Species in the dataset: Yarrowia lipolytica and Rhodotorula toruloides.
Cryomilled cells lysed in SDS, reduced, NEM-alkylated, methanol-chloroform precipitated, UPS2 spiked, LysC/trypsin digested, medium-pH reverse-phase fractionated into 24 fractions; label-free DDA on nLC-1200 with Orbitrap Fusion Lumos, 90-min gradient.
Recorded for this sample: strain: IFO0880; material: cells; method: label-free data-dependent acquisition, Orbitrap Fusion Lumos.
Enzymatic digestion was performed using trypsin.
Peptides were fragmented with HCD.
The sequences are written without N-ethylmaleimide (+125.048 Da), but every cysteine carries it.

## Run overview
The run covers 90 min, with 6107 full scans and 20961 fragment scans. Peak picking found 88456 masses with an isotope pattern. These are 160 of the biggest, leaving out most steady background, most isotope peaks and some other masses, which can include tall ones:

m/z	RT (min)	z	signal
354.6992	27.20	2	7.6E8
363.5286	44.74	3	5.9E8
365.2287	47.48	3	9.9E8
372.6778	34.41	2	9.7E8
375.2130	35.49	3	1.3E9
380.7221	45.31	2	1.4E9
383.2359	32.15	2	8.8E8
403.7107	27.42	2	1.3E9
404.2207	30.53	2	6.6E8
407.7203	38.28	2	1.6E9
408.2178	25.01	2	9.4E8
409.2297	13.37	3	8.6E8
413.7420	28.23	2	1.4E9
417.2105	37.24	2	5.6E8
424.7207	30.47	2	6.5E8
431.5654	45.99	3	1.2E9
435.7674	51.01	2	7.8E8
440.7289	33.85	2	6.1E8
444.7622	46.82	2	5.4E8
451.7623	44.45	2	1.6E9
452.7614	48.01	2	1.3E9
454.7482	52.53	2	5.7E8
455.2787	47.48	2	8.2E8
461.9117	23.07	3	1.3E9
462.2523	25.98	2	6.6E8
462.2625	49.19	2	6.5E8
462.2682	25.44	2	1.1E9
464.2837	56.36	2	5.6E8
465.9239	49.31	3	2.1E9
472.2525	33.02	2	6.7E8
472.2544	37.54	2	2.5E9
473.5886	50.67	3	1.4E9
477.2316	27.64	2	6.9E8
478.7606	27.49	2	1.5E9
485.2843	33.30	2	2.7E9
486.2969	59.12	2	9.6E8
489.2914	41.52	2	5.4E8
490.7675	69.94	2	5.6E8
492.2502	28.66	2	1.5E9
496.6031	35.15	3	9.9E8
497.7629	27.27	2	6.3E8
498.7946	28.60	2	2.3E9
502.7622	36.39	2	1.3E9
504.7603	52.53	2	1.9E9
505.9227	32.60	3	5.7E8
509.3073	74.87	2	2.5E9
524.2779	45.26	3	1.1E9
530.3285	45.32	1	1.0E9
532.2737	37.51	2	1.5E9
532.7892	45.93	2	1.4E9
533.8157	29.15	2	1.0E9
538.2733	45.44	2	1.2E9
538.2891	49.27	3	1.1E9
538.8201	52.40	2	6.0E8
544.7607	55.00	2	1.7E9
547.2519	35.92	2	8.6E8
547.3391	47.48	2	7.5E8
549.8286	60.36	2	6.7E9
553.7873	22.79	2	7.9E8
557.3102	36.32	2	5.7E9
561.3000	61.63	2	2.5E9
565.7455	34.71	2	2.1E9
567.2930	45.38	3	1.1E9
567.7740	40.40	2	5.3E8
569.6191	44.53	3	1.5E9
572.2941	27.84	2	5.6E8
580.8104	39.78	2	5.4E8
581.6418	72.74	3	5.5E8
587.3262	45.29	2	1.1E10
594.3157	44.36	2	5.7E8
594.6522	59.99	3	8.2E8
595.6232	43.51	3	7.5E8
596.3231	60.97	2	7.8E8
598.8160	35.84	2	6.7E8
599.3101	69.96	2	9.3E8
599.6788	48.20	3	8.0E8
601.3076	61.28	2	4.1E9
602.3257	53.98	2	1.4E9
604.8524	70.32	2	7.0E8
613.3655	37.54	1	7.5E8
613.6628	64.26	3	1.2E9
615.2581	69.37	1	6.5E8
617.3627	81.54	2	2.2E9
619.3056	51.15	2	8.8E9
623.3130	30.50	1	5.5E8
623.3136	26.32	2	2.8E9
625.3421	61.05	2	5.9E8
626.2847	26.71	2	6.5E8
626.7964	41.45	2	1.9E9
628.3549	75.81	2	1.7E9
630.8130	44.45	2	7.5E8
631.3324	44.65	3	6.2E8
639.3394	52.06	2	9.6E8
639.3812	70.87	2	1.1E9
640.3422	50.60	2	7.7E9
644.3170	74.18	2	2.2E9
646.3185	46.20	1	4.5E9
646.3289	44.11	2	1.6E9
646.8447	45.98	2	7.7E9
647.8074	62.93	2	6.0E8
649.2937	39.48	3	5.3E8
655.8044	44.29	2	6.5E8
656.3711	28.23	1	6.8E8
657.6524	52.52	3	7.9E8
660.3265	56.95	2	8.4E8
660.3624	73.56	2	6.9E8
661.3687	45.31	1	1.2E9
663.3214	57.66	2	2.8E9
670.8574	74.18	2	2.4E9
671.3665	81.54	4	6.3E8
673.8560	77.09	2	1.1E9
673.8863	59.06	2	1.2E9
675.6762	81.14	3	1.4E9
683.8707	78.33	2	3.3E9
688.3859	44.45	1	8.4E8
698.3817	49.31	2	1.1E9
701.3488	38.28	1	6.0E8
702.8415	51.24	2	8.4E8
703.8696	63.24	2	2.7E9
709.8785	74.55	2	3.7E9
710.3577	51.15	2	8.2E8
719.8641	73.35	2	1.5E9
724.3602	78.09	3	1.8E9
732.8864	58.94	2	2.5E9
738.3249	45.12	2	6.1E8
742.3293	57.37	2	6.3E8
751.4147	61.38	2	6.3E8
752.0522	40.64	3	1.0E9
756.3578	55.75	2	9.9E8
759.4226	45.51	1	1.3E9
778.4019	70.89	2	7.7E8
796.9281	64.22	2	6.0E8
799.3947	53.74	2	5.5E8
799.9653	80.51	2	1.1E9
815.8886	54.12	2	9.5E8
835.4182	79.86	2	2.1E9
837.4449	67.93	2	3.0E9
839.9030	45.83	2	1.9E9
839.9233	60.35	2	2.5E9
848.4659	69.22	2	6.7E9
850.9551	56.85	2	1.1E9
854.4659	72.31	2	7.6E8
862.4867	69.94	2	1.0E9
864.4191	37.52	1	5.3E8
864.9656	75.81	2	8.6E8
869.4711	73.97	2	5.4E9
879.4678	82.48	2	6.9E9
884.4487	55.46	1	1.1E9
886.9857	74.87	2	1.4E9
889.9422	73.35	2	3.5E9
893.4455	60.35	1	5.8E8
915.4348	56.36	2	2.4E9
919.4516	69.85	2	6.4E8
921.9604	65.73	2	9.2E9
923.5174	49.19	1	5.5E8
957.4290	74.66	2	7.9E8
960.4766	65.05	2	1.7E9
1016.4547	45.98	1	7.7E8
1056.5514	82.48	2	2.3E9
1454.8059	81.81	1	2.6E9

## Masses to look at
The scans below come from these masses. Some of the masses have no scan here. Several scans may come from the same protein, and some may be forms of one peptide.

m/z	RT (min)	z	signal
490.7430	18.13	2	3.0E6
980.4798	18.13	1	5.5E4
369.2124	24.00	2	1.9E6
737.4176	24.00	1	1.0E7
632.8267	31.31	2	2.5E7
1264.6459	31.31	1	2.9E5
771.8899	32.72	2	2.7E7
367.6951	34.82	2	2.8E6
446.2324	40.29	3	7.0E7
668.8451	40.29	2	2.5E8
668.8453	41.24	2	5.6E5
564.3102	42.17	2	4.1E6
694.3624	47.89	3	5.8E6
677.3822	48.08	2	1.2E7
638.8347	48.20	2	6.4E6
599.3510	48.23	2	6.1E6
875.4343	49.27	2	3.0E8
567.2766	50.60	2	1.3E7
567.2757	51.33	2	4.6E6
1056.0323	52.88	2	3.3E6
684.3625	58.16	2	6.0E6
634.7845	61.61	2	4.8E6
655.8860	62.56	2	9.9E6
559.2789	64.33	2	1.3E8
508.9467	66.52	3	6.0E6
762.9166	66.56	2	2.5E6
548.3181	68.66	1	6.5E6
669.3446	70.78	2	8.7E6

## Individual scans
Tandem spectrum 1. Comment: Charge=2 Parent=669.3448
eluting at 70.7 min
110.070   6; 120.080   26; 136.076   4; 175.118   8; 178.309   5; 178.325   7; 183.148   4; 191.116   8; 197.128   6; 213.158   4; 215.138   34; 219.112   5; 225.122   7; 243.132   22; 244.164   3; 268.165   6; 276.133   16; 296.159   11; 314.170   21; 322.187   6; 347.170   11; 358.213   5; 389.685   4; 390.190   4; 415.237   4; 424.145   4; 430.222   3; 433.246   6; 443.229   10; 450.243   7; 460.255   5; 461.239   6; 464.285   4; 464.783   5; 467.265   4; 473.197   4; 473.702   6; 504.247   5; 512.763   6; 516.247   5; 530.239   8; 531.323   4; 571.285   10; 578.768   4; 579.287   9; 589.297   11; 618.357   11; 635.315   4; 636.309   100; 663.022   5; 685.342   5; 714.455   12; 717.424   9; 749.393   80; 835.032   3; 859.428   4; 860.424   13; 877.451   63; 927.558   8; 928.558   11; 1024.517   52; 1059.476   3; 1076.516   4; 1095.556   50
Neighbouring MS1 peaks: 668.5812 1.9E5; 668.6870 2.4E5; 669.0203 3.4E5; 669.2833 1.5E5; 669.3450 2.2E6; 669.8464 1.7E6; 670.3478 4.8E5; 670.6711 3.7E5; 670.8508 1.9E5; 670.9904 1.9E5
Marked peaks:
y(5): 636.309
y(6): 749.393
y(7): 877.451
y(8): 1024.517
y(9): 1095.556
a(2): 215.138
imm F: 120.080
b(2): 243.132
b(3): 314.170
int FQ: 276.133
y(7)-NH3: 860.424
int AFQ: 347.170
b(3)-H2O: 296.159
b(5): 589.297
b(4)-H2O: 443.229
b(5)-H2O: 571.285
y(4): 579.287
int AF-CO: 191.116
y(1): 175.118
y(3): 450.243
b(2)-H2O: 225.122
y(8)^2: 512.763
b(4): 461.239
y(2): 322.187
a(4): 433.246
int LAFQ: 460.255
int AF: 219.112
y(8)-NH3^2: 504.247
y(7)-H2O^2: 430.222
Interpretation: ELAFQIGEQFR [firm]
Source protein: BY PROTMAP: gi|342321531|gb|EGU13464.1| ATP-dependent RNA helicase DBP8 [Rhodotorula glutinis ATCC 204091] (FGENESH: predicted gene_8.305, A0A0K3CFT9)

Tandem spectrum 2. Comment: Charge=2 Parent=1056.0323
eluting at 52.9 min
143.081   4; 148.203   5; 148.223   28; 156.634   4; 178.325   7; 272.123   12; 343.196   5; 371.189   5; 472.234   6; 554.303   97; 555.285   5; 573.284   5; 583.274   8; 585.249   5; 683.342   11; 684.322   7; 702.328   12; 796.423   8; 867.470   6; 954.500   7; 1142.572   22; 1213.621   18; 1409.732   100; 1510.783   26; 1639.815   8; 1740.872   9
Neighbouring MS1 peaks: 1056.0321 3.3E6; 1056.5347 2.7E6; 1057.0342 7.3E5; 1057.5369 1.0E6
Marked peaks:
y(14): 1409.732
y(5): 554.303
y(15): 1510.783
y(11): 1142.572
y(12): 1213.621
b(7): 702.328
b(3): 272.123
y(6): 683.342
y(17): 1740.872
y(7): 796.423
b(6)-H2O: 583.274
y(16): 1639.815
y(9): 954.500
b(7)-H2O: 684.322
b(5): 472.234
y(8): 867.470
a(4): 343.196
b(4): 371.189
b(2): 143.081
Interpretation: AAEVTETPVASTSALEPPANR [firm]
Source protein: BY PROTMAP: gi|342321531|gb|EGU13464.1| ATP-dependent RNA helicase DBP8 [Rhodotorula glutinis ATCC 204091] (FGENESH: predicted gene_8.305, A0A0K3CFT9)

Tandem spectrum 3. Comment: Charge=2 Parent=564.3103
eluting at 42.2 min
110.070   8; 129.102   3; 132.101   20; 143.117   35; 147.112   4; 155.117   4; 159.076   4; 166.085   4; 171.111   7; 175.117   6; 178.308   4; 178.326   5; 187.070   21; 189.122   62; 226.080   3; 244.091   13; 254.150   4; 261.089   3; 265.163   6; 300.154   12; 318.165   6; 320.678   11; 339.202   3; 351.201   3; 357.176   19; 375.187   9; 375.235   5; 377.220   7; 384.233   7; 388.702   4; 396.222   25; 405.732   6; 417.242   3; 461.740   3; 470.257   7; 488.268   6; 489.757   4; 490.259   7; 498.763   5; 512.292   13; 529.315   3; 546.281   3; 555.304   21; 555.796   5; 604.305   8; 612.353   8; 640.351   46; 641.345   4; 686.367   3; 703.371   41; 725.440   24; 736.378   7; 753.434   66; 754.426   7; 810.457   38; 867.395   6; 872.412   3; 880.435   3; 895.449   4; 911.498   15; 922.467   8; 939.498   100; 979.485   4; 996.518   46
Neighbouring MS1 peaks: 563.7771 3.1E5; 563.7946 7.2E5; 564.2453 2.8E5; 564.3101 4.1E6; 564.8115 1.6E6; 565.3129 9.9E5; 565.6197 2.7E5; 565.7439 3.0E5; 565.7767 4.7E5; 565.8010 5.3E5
Marked peaks:
b(8): 939.498
b(6): 753.434
y(2): 189.122
b(9): 996.518
b(5): 640.351
b(7): 810.457
a(6): 725.440
p-H2O^2: 555.304
int GE: 187.070
y(1): 132.101
y(4)-H2O: 357.176
a(8): 911.498
b(4): 512.292
int GEG: 244.091
y(3)-H2O: 300.154
b(5)^2: 320.678
y(4): 375.187
b(8)-NH3: 922.467
a(5): 612.353
b(6)^2: 377.220
b(3): 384.233
b(8)^2: 470.257
y(2)-H2O: 171.111
y(5): 488.268
b(7)^2: 405.732
y(3): 318.165
p-NH3^2: 555.796
b(9)^2: 498.763
int GE-CO: 159.076
b(9)-NH3: 979.485
b(9)-H2O^2: 489.757
int GEG-H2O: 226.080
b(8)-NH3^2: 461.740
Interpretation: RLNQQLGEGI [firm]
Source protein: ATP synthase subunit 5, mitochondrial (FGENESH: predicted gene_3.592, A0A0K3CCM0)

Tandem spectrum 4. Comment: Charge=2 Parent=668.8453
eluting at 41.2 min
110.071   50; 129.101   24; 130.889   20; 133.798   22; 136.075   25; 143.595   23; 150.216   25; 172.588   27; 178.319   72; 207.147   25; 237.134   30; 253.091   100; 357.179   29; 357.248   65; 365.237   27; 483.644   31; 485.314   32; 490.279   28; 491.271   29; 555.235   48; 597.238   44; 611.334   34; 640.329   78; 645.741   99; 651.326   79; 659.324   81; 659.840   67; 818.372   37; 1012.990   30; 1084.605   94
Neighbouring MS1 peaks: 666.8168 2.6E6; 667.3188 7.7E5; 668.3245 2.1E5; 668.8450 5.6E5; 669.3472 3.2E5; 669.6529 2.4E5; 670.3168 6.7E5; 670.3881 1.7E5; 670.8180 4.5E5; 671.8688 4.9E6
Marked peaks:
b(2): 253.091
y(12): 1084.605
p-H2O^2: 659.840
y(3): 357.248
imm H: 110.071
y(13)^2: 611.334
y(5): 485.314
y(1)-H2O: 129.101
Interpretation: DHGEGGSIVGAPLK [good]
Source protein: orotate phosphoribosyltransferase (FGENESH: predicted gene_13.243, A0A0K3CPC3)

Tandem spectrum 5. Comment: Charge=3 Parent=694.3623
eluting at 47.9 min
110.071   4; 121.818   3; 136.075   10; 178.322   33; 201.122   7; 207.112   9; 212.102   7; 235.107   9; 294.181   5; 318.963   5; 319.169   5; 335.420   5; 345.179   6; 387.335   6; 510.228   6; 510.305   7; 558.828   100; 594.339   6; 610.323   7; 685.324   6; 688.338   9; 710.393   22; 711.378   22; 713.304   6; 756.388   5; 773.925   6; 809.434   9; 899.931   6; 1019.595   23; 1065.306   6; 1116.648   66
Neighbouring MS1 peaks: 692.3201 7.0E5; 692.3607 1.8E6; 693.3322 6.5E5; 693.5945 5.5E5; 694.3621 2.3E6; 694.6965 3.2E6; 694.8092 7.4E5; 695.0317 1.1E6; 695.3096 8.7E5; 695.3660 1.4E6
Marked peaks:
y(11)^2: 558.828
y(11): 1116.648
y(10): 1019.595
imm Y: 136.075
a(2): 207.112
y(17)^2: 809.434
b(2): 235.107
y(10)^2: 510.305
y(12)^2: 594.339
y(16)^2: 773.925
int PPV: 294.181
imm H: 110.071
Interpretation: YATQASNSAAPPVQLHGLAGK [good]
Source protein: ATP synthase subunit 5, mitochondrial (FGENESH: predicted gene_3.592, A0A0K3CCM0)

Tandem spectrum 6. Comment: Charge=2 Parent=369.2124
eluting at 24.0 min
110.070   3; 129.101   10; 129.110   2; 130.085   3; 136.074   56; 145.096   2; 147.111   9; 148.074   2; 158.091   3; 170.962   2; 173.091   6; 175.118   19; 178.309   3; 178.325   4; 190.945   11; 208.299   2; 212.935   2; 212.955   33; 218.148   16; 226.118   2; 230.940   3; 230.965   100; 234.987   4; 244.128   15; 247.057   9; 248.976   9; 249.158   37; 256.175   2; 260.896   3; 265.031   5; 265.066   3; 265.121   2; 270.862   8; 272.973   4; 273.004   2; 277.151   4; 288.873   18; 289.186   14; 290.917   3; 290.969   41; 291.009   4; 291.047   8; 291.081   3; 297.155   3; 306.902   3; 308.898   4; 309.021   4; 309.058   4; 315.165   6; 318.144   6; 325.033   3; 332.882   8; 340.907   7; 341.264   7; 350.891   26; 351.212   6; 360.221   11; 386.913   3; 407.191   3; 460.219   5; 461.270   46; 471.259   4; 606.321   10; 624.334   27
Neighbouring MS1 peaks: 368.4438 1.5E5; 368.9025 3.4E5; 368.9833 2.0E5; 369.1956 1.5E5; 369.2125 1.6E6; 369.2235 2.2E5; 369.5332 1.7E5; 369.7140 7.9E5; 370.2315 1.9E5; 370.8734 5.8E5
Marked peaks:
imm Y: 136.074
y(5): 461.270
a(2): 249.158
y(6): 624.334
y(2): 218.148
int TAA: 244.128
y(3): 289.186
y(4): 360.221
y(6)-H2O: 606.321
y(1)-H2O: 129.101
y(1): 147.111
int TAAA: 315.165
b(2): 277.151
int YTAA: 407.191
y(1)-NH3: 130.085
int TAA-H2O: 226.118
Interpretation: LYTAAAK [firm]
Source protein: ATP synthase subunit 5, mitochondrial (FGENESH: predicted gene_3.592, A0A0K3CCM0)

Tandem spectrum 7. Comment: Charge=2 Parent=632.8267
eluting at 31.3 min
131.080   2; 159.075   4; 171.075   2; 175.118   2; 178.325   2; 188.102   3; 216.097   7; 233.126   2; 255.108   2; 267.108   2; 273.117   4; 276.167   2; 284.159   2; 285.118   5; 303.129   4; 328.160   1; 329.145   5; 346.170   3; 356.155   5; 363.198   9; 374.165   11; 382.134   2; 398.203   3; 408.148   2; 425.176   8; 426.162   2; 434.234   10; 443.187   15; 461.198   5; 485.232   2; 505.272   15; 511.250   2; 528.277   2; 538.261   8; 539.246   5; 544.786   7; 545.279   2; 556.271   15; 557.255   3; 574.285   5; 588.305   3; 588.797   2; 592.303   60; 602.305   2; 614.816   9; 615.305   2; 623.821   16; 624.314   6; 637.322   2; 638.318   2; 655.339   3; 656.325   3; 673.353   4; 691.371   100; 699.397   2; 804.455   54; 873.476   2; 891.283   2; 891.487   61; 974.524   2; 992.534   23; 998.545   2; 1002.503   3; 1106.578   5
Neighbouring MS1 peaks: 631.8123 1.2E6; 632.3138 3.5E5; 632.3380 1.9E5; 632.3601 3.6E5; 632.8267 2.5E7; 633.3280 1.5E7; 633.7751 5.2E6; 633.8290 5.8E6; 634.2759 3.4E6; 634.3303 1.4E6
Marked peaks:
y(7): 691.371
y(9): 891.487
y(6): 592.303
y(8): 804.455
y(10): 992.534
p-H2O^2: 623.821
y(5): 505.272
b(6)-H2O: 556.271
b(5)-H2O: 443.187
b(4): 374.165
y(4): 434.234
y(3): 363.198
y(11)-H2O^2: 544.786
int NT: 216.097
p-NH3^2: 624.314
b(5): 461.198
b(4)-H2O: 356.155
int SNT-H2O: 285.118
b(6): 574.285
y(11): 1106.578
b(3): 273.117
b(7): 673.353
int SNT: 303.129
b(2): 159.075
b(7)-H2O: 655.339
y(12)-H2O^2: 588.305
b(7)-NH3: 656.325
b(6)-NH3: 557.255
int NT-CO: 188.102
y(3)-NH3: 346.170
y(1): 175.118
y(9)-H2O: 873.476
b(3)-H2O: 255.108
y(2): 276.167
y(11)-NH3^2: 545.279
a(2): 131.080
y(10)-H2O: 974.524
y(12)-NH3^2: 588.797
Interpretation: ASNTSIVSAASTR [firm]
Source protein: Uncharacterized protein (FGENESH: predicted gene_11.81, A0A0K3CJ81)

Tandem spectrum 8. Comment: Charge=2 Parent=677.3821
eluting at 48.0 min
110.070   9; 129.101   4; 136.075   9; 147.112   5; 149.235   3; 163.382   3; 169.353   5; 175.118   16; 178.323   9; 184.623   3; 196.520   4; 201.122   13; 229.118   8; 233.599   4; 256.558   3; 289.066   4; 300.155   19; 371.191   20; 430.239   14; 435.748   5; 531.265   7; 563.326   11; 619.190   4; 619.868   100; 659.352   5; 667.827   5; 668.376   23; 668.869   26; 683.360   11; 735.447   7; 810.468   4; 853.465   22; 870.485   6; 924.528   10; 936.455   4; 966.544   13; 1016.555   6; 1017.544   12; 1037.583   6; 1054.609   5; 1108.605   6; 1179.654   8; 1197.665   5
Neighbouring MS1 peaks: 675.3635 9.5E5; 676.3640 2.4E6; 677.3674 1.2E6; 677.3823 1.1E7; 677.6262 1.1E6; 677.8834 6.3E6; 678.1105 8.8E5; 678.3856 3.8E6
Marked peaks:
y(12)^2: 619.868
p-NH3^2: 668.869
p-H2O^2: 668.376
y(8)-NH3: 853.465
b(4): 371.191
b(3): 300.155
y(1): 175.118
y(4): 430.239
y(9)-NH3: 966.544
a(2): 201.122
y(11)^2: 563.326
y(6)-NH3: 683.360
b(9): 924.528
b(12): 1179.654
b(2): 229.118
y(8): 870.485
y(10)-NH3: 1037.583
y(8)^2: 435.748
y(10): 1054.609
Interpretation: DLAALGINRPASR [firm]
Source protein: Uncharacterized protein (FGENESH: predicted gene_12.83, A0A0K3CMY3)

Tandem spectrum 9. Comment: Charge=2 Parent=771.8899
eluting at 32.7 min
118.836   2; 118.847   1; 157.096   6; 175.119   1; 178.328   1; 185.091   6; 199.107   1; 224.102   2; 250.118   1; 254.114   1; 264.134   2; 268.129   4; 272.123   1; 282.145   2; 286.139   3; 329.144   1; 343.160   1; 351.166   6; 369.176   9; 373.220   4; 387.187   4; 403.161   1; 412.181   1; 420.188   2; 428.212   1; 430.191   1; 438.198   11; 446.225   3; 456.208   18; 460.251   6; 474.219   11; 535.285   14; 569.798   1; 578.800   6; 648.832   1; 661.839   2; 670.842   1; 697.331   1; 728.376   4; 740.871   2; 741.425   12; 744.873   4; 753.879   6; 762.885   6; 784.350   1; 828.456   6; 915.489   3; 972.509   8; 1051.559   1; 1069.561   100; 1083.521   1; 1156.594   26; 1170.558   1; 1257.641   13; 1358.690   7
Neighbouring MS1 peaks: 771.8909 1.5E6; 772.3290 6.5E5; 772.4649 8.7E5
Marked peaks:
y(11): 1069.561
y(12): 1156.594
b(5)-H2O: 456.208
y(11)^2: 535.285
y(13): 1257.641
y(7): 741.425
b(5): 474.219
b(4)-H2O: 369.176
y(10): 972.509
y(14): 1358.690
p-H2O^2: 762.885
b(2): 185.091
y(4): 460.251
y(8): 828.456
a(2): 157.096
y(12)^2: 578.800
b(4): 387.187
y(15)^2: 728.376
b(3)-H2O: 268.129
y(3): 373.220
b(3): 286.139
y(9): 915.489
a(5): 446.225
int SSP: 272.123
y(11)-H2O: 1051.559
int PT: 199.107
b(9)-H2O: 784.350
int TSPG: 343.160
b(12): 1083.521
int SPGS: 329.144
y(1): 175.119
int SSP-H2O: 254.114
y(14)-H2O^2: 670.842
y(12)-H2O^2: 569.798
b(13): 1170.558
Interpretation: SPTTSPGSSPALSPTR [firm]
Source protein: FGENESH: predicted gene_17.133 protein (FGENESH: predicted gene_17.133, A0A0K3CP68)

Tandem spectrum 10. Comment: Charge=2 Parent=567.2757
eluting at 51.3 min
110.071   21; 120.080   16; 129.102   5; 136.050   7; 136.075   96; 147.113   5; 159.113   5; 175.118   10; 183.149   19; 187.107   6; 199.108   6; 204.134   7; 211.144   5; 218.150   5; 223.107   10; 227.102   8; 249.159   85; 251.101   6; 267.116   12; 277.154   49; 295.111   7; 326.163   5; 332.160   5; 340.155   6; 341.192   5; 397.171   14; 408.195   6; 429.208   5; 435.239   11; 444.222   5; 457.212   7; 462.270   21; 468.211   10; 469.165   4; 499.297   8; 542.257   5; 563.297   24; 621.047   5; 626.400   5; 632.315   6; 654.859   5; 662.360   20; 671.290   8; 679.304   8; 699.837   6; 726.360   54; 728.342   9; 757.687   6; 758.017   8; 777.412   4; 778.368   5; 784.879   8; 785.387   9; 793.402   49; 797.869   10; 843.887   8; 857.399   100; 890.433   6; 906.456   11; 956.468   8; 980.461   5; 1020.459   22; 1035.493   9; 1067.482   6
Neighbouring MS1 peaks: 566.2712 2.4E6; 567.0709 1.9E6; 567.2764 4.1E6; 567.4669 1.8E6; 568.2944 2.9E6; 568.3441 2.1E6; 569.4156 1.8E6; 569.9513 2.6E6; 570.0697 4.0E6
Marked peaks:
y(6): 857.399
imm Y: 136.075
a(2): 249.159
y(5): 726.360
y(6)-CH4SO: 793.402
b(2): 277.154
y(4): 563.297
y(7): 1020.459
y(5)-CH4SO: 662.360
int YM-CO: 267.116
y(3): 435.239
y(1): 175.118
y(4)-CH4SO: 499.297
y(7)-CH4SO: 956.468
int YM: 295.111
b(3): 408.195
y(6)^2: 429.208
Interpretation: LYMYQLM(ox)R [firm]
Source protein: BY PROTMAP: gi|472586288|gb|EMS23816.1| glycogen synthase kinase 3 beta [Rhodosporidium toruloides NP11] (FGENESH: predicted gene_12.171, A0A0K3CNT7)

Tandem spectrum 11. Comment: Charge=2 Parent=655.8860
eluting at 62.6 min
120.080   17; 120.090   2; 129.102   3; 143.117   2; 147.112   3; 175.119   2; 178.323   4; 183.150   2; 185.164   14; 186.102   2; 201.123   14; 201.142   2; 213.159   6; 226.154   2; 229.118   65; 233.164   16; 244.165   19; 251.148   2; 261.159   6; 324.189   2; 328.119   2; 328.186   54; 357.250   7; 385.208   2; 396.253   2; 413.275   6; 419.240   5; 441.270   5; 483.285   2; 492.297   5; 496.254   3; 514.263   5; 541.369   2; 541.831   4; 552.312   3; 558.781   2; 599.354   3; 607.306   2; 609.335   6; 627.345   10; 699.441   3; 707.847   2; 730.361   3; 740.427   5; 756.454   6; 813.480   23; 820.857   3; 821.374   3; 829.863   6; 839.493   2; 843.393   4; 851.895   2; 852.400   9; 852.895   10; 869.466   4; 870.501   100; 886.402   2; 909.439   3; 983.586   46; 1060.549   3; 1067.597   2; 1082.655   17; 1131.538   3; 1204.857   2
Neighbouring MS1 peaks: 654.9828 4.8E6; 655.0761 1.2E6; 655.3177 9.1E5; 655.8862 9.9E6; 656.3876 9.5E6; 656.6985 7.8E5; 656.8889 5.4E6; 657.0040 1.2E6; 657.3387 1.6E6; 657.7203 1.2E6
Marked peaks:
y(10): 870.501
b(2): 229.118
b(3): 328.186
y(11): 983.586
y(9): 813.480
y(2): 244.165
y(12): 1082.655
a(2): 201.123
int VI-CO: 185.164
y(3): 357.250
a(4): 413.275
int VI: 213.159
y(8): 756.454
y(11)^2: 492.297
b(4): 441.270
y(12)^2: 541.831
y(7): 699.441
y(1): 147.112
y(1)-H2O: 129.102
y(2)-H2O: 226.154
b(12): 1067.597
y(5): 541.369
Interpretation: VEVIGGGGTALLPK [firm]
Source protein: Cytochrome P450 (AAT19DRAFT_15861, A0A2T0A516)

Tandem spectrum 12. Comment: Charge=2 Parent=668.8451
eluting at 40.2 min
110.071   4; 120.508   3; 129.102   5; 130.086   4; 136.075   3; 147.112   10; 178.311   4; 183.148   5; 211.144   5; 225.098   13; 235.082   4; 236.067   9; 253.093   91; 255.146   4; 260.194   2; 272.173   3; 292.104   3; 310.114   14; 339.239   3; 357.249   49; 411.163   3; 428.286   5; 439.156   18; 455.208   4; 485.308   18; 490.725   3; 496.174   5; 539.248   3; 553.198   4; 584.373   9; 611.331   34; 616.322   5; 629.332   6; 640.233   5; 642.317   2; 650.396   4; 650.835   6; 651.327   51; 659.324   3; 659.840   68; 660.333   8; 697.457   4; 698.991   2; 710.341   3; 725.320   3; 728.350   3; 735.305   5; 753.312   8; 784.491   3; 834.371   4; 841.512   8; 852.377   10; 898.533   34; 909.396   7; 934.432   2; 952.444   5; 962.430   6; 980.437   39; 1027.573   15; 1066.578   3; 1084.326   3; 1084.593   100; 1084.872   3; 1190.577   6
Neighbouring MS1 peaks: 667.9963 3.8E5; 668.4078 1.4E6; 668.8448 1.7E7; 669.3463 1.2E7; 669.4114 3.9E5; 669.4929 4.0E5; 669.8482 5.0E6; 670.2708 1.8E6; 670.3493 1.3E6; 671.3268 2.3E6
Same precursor as scan 4. The peaks in common include that scan's b(2), y(3), y(5), y(12) and y(13)^2.
Marked peaks:
y(12): 1084.593
b(2): 253.093
p-H2O^2: 659.840
y(3): 357.249
b(11): 980.437
y(10): 898.533
y(13)^2: 611.331
b(4): 439.156
y(5): 485.308
y(11): 1027.573
b(3): 310.114
a(2): 225.098
b(9): 852.377
y(1): 147.112
y(6): 584.373
p-NH3^2: 660.333
y(9): 841.512
b(8): 753.312
b(10): 909.396
b(11)-H2O: 962.430
b(13): 1190.577
int PL: 211.144
y(1)-H2O: 129.102
y(4): 428.286
b(8)-H2O: 735.305
int PL-CO: 183.148
a(11): 952.444
b(7): 640.233
b(5): 496.174
b(10)^2: 455.208
b(2)-H2O: 235.082
y(7): 697.457
imm H: 110.071
b(9)-H2O: 834.371
y(1)-NH3: 130.086
b(6): 553.198
y(3)-H2O: 339.239
a(4): 411.163
y(12)-H2O: 1066.578
b(12)^2: 539.248
b(3)-H2O: 292.104
y(8): 784.491
b(11)^2: 490.725
a(8): 725.320
y(2): 260.194
Interpretation: DHGEGGSIVGAPLK [firm]
Source protein: orotate phosphoribosyltransferase (FGENESH: predicted gene_13.243, A0A0K3CPC3)

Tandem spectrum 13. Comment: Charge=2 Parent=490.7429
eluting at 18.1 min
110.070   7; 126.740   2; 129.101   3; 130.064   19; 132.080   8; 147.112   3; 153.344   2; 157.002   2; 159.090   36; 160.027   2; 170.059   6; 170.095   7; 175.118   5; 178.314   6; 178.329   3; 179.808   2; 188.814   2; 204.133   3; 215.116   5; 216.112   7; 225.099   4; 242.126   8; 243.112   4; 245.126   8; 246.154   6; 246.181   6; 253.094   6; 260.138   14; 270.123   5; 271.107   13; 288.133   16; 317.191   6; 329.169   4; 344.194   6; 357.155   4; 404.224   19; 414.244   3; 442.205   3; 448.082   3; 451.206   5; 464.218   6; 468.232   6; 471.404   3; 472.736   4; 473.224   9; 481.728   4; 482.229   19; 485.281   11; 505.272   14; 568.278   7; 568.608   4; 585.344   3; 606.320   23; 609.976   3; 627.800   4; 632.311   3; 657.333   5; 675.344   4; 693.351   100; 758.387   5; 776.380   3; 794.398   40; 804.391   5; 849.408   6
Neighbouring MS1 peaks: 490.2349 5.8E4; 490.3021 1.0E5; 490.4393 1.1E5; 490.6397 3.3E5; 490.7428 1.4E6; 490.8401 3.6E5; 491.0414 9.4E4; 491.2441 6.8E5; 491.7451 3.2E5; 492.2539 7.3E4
Marked peaks:
y(7): 693.351
y(8): 794.398
imm W: 159.090
y(6): 606.320
y(4): 404.224
p-NH3^2: 482.229
b(2): 288.133
a(2): 260.138
y(5): 505.272
y(3): 317.191
y(2): 246.154
b(2)-H2O: 270.123
y(1): 175.118
b(3)-H2O: 357.155
y(7)-H2O: 675.344
y(8)-H2O: 776.380
Interpretation: WTSTTSAAR [firm]
Source protein: DnaJ-domain-containing protein (AAT19DRAFT_11149, A0A2S9ZXB0)

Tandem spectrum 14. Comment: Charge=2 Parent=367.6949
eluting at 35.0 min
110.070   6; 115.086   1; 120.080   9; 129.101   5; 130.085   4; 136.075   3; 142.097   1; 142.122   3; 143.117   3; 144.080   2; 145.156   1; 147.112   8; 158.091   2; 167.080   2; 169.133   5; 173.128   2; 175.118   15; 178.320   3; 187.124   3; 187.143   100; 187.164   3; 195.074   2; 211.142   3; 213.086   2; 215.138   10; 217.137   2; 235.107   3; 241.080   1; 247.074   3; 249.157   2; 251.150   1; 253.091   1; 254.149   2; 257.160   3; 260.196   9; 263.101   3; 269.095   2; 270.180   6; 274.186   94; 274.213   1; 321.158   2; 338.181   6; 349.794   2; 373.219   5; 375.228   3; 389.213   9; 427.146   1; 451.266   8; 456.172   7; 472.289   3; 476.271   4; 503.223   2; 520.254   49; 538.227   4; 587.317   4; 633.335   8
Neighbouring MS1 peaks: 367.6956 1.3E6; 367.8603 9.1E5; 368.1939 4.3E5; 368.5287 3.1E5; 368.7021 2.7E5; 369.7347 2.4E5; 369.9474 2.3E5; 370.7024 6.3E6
Marked peaks: nothing assigned
Interpretation: no reliable match

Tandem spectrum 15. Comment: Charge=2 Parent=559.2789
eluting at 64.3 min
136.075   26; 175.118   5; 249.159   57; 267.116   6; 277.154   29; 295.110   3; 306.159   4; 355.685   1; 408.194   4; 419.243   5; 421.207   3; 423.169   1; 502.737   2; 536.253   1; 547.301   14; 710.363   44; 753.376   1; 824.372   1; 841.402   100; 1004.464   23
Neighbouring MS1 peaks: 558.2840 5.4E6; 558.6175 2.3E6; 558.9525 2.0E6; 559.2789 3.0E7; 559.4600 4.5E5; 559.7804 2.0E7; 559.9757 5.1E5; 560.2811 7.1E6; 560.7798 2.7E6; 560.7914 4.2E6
Compared with scan 10, this peptide measures about 15.99 Da lighter. The peaks in common include that scan's b(2), b(3) and y(1). Moved by the same mass, divided by the ion's charge: that scan's y(3) to 419.243, y(4) to 547.301, y(5) to 710.363, y(6) to 841.402, y(6)^2 to 421.207.
Marked peaks:
y(6): 841.402
a(2): 249.159
y(5): 710.363
b(2): 277.154
imm Y: 136.075
y(7): 1004.464
y(4): 547.301
int YM-CO: 267.116
y(3): 419.243
y(1): 175.118
y(2): 306.159
b(3): 408.194
y(6)^2: 421.207
int YM: 295.110
y(7)^2: 502.737
y(5)^2: 355.685
y(6)-NH3: 824.372
int MYQ: 423.169
int MYQL: 536.253
Interpretation: LYMYQLMR [firm]
Source protein: BY PROTMAP: gi|472586288|gb|EMS23816.1| glycogen synthase kinase 3 beta [Rhodosporidium toruloides NP11] (FGENESH: predicted gene_12.171, A0A0K3CNT7)

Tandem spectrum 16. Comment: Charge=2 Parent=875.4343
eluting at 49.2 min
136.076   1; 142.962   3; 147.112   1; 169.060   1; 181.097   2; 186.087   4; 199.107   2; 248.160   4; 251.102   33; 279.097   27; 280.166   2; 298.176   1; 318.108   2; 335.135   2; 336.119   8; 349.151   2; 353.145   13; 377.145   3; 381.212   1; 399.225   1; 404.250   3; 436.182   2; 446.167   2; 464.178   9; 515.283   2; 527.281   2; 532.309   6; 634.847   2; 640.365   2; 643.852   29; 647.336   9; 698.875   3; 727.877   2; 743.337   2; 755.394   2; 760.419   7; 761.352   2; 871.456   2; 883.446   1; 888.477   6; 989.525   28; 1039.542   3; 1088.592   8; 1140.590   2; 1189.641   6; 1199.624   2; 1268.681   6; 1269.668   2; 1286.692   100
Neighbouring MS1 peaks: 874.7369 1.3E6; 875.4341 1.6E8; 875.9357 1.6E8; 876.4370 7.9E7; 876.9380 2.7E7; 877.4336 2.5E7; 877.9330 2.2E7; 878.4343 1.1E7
Marked peaks:
y(12): 1286.692
a(2): 251.102
y(12)^2: 643.852
y(9): 989.525
b(2): 279.097
b(4): 464.178
y(6): 647.336
y(10): 1088.592
b(3): 336.119
y(7): 760.419
y(8): 888.477
y(5): 532.309
y(11): 1189.641
y(12)-H2O: 1268.681
y(2): 248.160
int GQ: 186.087
y(13)-H2O^2: 698.875
y(4): 404.250
int PTV-H2O: 280.166
y(12)-H2O^2: 634.847
int PT: 199.107
int PTVTQI: 640.365
int YGQ: 349.151
b(3)-H2O: 318.108
y(12)-NH3: 1269.668
b(4)-H2O: 446.167
b(7)-H2O: 743.337
y(14)-NH3^2: 727.877
y(5)-NH3: 515.283
b(7): 761.352
int PTVTQ: 527.281
int PT-H2O: 181.097
a(4): 436.182
y(8)-NH3: 871.456
imm Y: 136.076
y(1): 147.112
int PTVT: 399.225
int PTV: 298.176
Interpretation: DYGQPTVTQIDQGVTK [firm]
Source protein: RHTO0S05e03752g1_1 (RHTO0S_05e03752g, A0A061ATH2)

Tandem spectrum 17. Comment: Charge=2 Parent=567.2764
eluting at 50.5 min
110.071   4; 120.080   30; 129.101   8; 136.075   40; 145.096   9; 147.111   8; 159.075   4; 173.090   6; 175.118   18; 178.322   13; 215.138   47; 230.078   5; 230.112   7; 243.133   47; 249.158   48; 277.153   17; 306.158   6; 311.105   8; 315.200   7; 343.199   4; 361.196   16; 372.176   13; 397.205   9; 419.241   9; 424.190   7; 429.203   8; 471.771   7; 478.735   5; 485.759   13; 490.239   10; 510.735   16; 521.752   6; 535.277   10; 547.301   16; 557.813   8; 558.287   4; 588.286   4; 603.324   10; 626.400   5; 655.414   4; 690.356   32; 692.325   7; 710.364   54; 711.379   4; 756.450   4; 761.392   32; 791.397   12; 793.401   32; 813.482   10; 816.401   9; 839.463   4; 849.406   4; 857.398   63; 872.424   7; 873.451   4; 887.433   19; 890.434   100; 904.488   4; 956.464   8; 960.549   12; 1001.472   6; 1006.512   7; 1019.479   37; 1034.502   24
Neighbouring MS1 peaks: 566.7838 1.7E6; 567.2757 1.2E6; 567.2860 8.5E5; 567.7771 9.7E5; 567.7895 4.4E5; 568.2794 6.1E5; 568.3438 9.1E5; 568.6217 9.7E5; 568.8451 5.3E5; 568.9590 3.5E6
Same precursor as scan 10. A modification may sit on another residue here, which would move the fragments between the two sites. The peaks in common include scan 10's b(2), y(1), y(6) and y(6)^2.
Marked peaks:
y(6): 857.398
y(5): 710.364
a(2): 249.158
imm Y: 136.075
y(6)-CH4SO: 793.401
y(1): 175.118
b(2): 277.153
y(4): 547.301
y(7)^2: 510.735
p-CH4SO^2: 535.277
y(3): 419.241
y(6)-CH4SO^2: 397.205
y(7)-CH4SO: 956.464
y(6)^2: 429.203
b(3): 424.190
y(2): 306.158
y(7)-CH4SO^2: 478.735
Interpretation: LYM(ox)YQLMR [firm]
Source protein: BY PROTMAP: gi|472586288|gb|EMS23816.1| glycogen synthase kinase 3 beta [Rhodosporidium toruloides NP11] (FGENESH: predicted gene_12.171, A0A0K3CNT7)

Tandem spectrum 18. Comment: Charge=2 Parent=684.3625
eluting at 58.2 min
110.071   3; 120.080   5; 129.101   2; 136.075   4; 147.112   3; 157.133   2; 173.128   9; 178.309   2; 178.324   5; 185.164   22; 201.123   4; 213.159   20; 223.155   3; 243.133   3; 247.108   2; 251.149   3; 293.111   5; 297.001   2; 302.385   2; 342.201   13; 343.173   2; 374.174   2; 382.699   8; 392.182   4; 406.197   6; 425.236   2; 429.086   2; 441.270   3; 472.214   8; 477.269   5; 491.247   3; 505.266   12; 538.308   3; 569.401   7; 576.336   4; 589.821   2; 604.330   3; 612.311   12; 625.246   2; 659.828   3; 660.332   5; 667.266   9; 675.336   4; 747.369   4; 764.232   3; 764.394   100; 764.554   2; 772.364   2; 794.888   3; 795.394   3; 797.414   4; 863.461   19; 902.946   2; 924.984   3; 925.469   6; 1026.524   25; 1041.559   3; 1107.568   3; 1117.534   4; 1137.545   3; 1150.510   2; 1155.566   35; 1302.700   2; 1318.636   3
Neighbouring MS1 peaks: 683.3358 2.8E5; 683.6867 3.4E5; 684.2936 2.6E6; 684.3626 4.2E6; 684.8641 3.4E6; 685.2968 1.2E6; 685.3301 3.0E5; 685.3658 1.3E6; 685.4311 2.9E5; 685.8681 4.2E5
Marked peaks:
y(6): 764.394
y(9): 1155.566
y(8): 1026.524
a(2): 185.164
b(2): 213.159
y(7): 863.461
b(3): 342.201
b(4): 505.266
int TV-CO: 173.128
y(6)^2: 382.699
int LEY: 406.197
a(4): 477.269
int EY: 293.111
a(5): 576.336
int EYV: 392.182
int TV: 201.123
y(6)-NH3: 747.369
imm Y: 136.075
b(5): 604.330
int LE: 243.133
y(9)-H2O: 1137.545
int EYV-H2O: 374.174
Interpretation: VLEYVPETVYR [firm]
Source protein: BY PROTMAP: gi|472586288|gb|EMS23816.1| glycogen synthase kinase 3 beta [Rhodosporidium toruloides NP11] (FGENESH: predicted gene_12.171, A0A0K3CNT7)

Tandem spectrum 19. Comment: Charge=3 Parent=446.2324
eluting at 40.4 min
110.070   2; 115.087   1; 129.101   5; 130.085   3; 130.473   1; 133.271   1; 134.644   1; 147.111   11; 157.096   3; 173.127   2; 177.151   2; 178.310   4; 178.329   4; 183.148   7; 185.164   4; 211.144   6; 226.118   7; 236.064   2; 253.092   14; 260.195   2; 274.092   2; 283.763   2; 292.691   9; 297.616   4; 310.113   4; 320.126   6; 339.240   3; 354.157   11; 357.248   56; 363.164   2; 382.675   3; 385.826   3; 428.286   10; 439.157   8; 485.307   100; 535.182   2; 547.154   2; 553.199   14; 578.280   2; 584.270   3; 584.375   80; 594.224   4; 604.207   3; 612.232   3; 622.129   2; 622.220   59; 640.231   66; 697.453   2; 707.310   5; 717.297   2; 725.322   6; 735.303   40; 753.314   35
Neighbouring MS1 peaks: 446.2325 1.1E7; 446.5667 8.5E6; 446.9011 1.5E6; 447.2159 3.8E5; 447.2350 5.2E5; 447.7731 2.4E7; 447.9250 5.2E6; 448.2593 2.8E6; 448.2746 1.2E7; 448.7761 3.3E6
The same neutral mass as scan 12, at another charge and at about the same time. Recurring here: scan 12's b(8), y(1), y(2), y(3), y(4), y(5), y(6) and y(7).
Marked peaks:
y(5): 485.307
y(6): 584.375
b(7): 640.231
b(7)-H2O: 622.220
y(3): 357.248
b(8)-H2O: 735.303
b(8): 753.314
b(6): 553.199
b(2): 253.092
y(1): 147.111
y(4): 428.286
y(6)^2: 292.691
b(4): 439.157
int GAP: 226.118
int PL-CO: 183.148
a(8): 725.322
int PL: 211.144
y(1)-H2O: 129.101
b(3): 310.113
int VG: 157.096
y(3)-H2O: 339.240
a(7): 612.232
y(1)-NH3: 130.085
y(7): 697.453
y(2): 260.195
imm H: 110.070
Interpretation: DHGEGGSIVGAPLK [firm]
Source protein: orotate phosphoribosyltransferase (FGENESH: predicted gene_13.243, A0A0K3CPC3)

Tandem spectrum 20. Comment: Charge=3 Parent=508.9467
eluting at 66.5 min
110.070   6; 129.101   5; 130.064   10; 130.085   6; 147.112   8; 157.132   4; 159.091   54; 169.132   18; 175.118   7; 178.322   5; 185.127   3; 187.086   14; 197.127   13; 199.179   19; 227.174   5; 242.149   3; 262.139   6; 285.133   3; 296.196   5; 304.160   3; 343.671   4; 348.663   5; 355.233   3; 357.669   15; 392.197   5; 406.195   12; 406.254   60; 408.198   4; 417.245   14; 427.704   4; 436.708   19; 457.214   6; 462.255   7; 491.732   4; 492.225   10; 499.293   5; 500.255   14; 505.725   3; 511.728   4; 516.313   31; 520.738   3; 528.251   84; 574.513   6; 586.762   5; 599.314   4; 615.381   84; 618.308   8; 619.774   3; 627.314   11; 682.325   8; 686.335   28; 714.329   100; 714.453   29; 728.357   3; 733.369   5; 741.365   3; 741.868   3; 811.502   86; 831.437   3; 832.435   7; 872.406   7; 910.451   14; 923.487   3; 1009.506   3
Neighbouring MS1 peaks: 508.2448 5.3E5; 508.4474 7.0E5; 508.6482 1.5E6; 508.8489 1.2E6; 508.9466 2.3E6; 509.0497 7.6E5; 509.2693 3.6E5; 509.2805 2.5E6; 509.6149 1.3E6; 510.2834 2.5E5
Marked peaks:
b(7): 714.329
y(7): 811.502
y(5): 615.381
b(6): 528.251
y(7)^2: 406.254
imm W: 159.091
y(4): 516.313
y(6): 714.453
a(7): 686.335
int PV-CO: 169.132
b(7)^2: 357.669
a(6): 500.255
b(9): 910.451
y(3): 417.245
int PV: 197.127
b(8)^2: 406.195
y(1): 175.118
b(5): 457.214
int PVV: 296.196
y(8)^2: 499.293
b(7)-H2O^2: 348.663
y(2): 304.160
Interpretation: RGDAGAWPVVVLER [firm]
Source protein: FGENESH: predicted gene_17.133 protein (FGENESH: predicted gene_17.133, A0A0K3CP68)

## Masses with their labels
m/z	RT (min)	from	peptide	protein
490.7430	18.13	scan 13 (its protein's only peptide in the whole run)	WTSTTSAAR	DnaJ-domain-containing protein (A0A2S9ZXB0) (rests on one peptide)
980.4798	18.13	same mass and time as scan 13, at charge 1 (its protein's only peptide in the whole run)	WTSTTSAAR	DnaJ-domain-containing protein (A0A2S9ZXB0) (rests on one peptide)
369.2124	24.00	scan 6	LYTAAAK	ATP synthase subunit 5, mitochondrial (A0A0K3CCM0)
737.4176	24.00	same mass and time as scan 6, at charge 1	LYTAAAK	ATP synthase subunit 5, mitochondrial (A0A0K3CCM0)
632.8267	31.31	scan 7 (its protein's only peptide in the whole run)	ASNTSIVSAASTR	Uncharacterized protein (A0A0K3CJ81) (rests on one peptide)
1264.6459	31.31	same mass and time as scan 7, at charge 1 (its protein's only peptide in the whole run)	ASNTSIVSAASTR	Uncharacterized protein (A0A0K3CJ81) (rests on one peptide)
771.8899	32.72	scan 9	SPTTSPGSSPALSPTR	FGENESH: predicted gene_17.133 protein (A0A0K3CP68)
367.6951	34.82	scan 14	not assigned	-
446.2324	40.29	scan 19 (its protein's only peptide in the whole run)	DHGEGGSIVGAPLK	orotate phosphoribosyltransferase (A0A0K3CPC3) (rests on one peptide)
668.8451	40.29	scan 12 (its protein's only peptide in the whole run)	DHGEGGSIVGAPLK	orotate phosphoribosyltransferase (A0A0K3CPC3) (rests on one peptide)
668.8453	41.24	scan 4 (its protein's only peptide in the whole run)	DHGEGGSIVGAPLK	orotate phosphoribosyltransferase (A0A0K3CPC3) (rests on one peptide)
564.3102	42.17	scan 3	RLNQQLGEGI	ATP synthase subunit 5, mitochondrial (A0A0K3CCM0)
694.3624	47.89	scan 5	YATQASNSAAPPVQLHGLAGK	ATP synthase subunit 5, mitochondrial (A0A0K3CCM0)
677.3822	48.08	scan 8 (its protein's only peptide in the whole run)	DLAALGINRPASR	Uncharacterized protein (A0A0K3CMY3) (rests on one peptide)
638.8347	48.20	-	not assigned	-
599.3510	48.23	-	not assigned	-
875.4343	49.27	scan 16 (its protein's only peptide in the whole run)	DYGQPTVTQIDQGVTK	RHTO0S05e03752g1_1 (A0A061ATH2) (rests on one peptide)
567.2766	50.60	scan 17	LYM(ox)YQLMR	BY PROTMAP: gi|472586288|gb|EMS23816.1| glycogen synthase kinase 3 beta [Rhodosporidium toruloides NP11] (A0A0K3CNT7)
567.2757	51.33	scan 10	LYMYQLM(ox)R	BY PROTMAP: gi|472586288|gb|EMS23816.1| glycogen synthase kinase 3 beta [Rhodosporidium toruloides NP11] (A0A0K3CNT7)
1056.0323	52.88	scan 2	AAEVTETPVASTSALEPPANR	BY PROTMAP: gi|342321531|gb|EGU13464.1| ATP-dependent RNA helicase DBP8 [Rhodotorula glutinis ATCC 204091] (A0A0K3CFT9)
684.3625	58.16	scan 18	VLEYVPETVYR	BY PROTMAP: gi|472586288|gb|EMS23816.1| glycogen synthase kinase 3 beta [Rhodosporidium toruloides NP11] (A0A0K3CNT7)
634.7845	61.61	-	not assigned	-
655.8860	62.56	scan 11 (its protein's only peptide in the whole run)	VEVIGGGGTALLPK	Cytochrome P450 (A0A2T0A516) (rests on one peptide)
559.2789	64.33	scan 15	LYMYQLMR	BY PROTMAP: gi|472586288|gb|EMS23816.1| glycogen synthase kinase 3 beta [Rhodosporidium toruloides NP11] (A0A0K3CNT7)
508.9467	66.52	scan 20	RGDAGAWPVVVLER	FGENESH: predicted gene_17.133 protein (A0A0K3CP68)
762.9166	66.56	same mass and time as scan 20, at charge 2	RGDAGAWPVVVLER	FGENESH: predicted gene_17.133 protein (A0A0K3CP68)
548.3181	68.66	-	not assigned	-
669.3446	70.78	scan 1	ELAFQIGEQFR	BY PROTMAP: gi|342321531|gb|EGU13464.1| ATP-dependent RNA helicase DBP8 [Rhodotorula glutinis ATCC 204091] (A0A0K3CFT9)

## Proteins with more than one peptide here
- Scans 1 and 2: 2 peptides of BY PROTMAP: gi|342321531|gb|EGU13464.1| ATP-dependent RNA helicase DBP8 [Rhodotorula glutinis ATCC 204091] (FGENESH: predicted gene_8.305, A0A0K3CFT9). These scans cover residues 25-45 and 125-135 of its 1402 residues.
- Scans 3, 5 and 6: 3 peptides of ATP synthase subunit 5, mitochondrial (FGENESH: predicted gene_3.592, A0A0K3CCM0). These scans cover residues 13-33, 38-44 and 203-212 of its 212 residues.
- Scans 9 and 20: 2 peptides of FGENESH: predicted gene_17.133 protein (FGENESH: predicted gene_17.133, A0A0K3CP68). These scans cover residues 813-828 and 1218-1231 of its 1290 residues.
- Scans 10, 15, 17 and 18: 2 peptides of BY PROTMAP: gi|472586288|gb|EMS23816.1| glycogen synthase kinase 3 beta [Rhodosporidium toruloides NP11] (FGENESH: predicted gene_12.171, A0A0K3CNT7). These scans cover residues 246-256 and 275-282 of its 524 residues.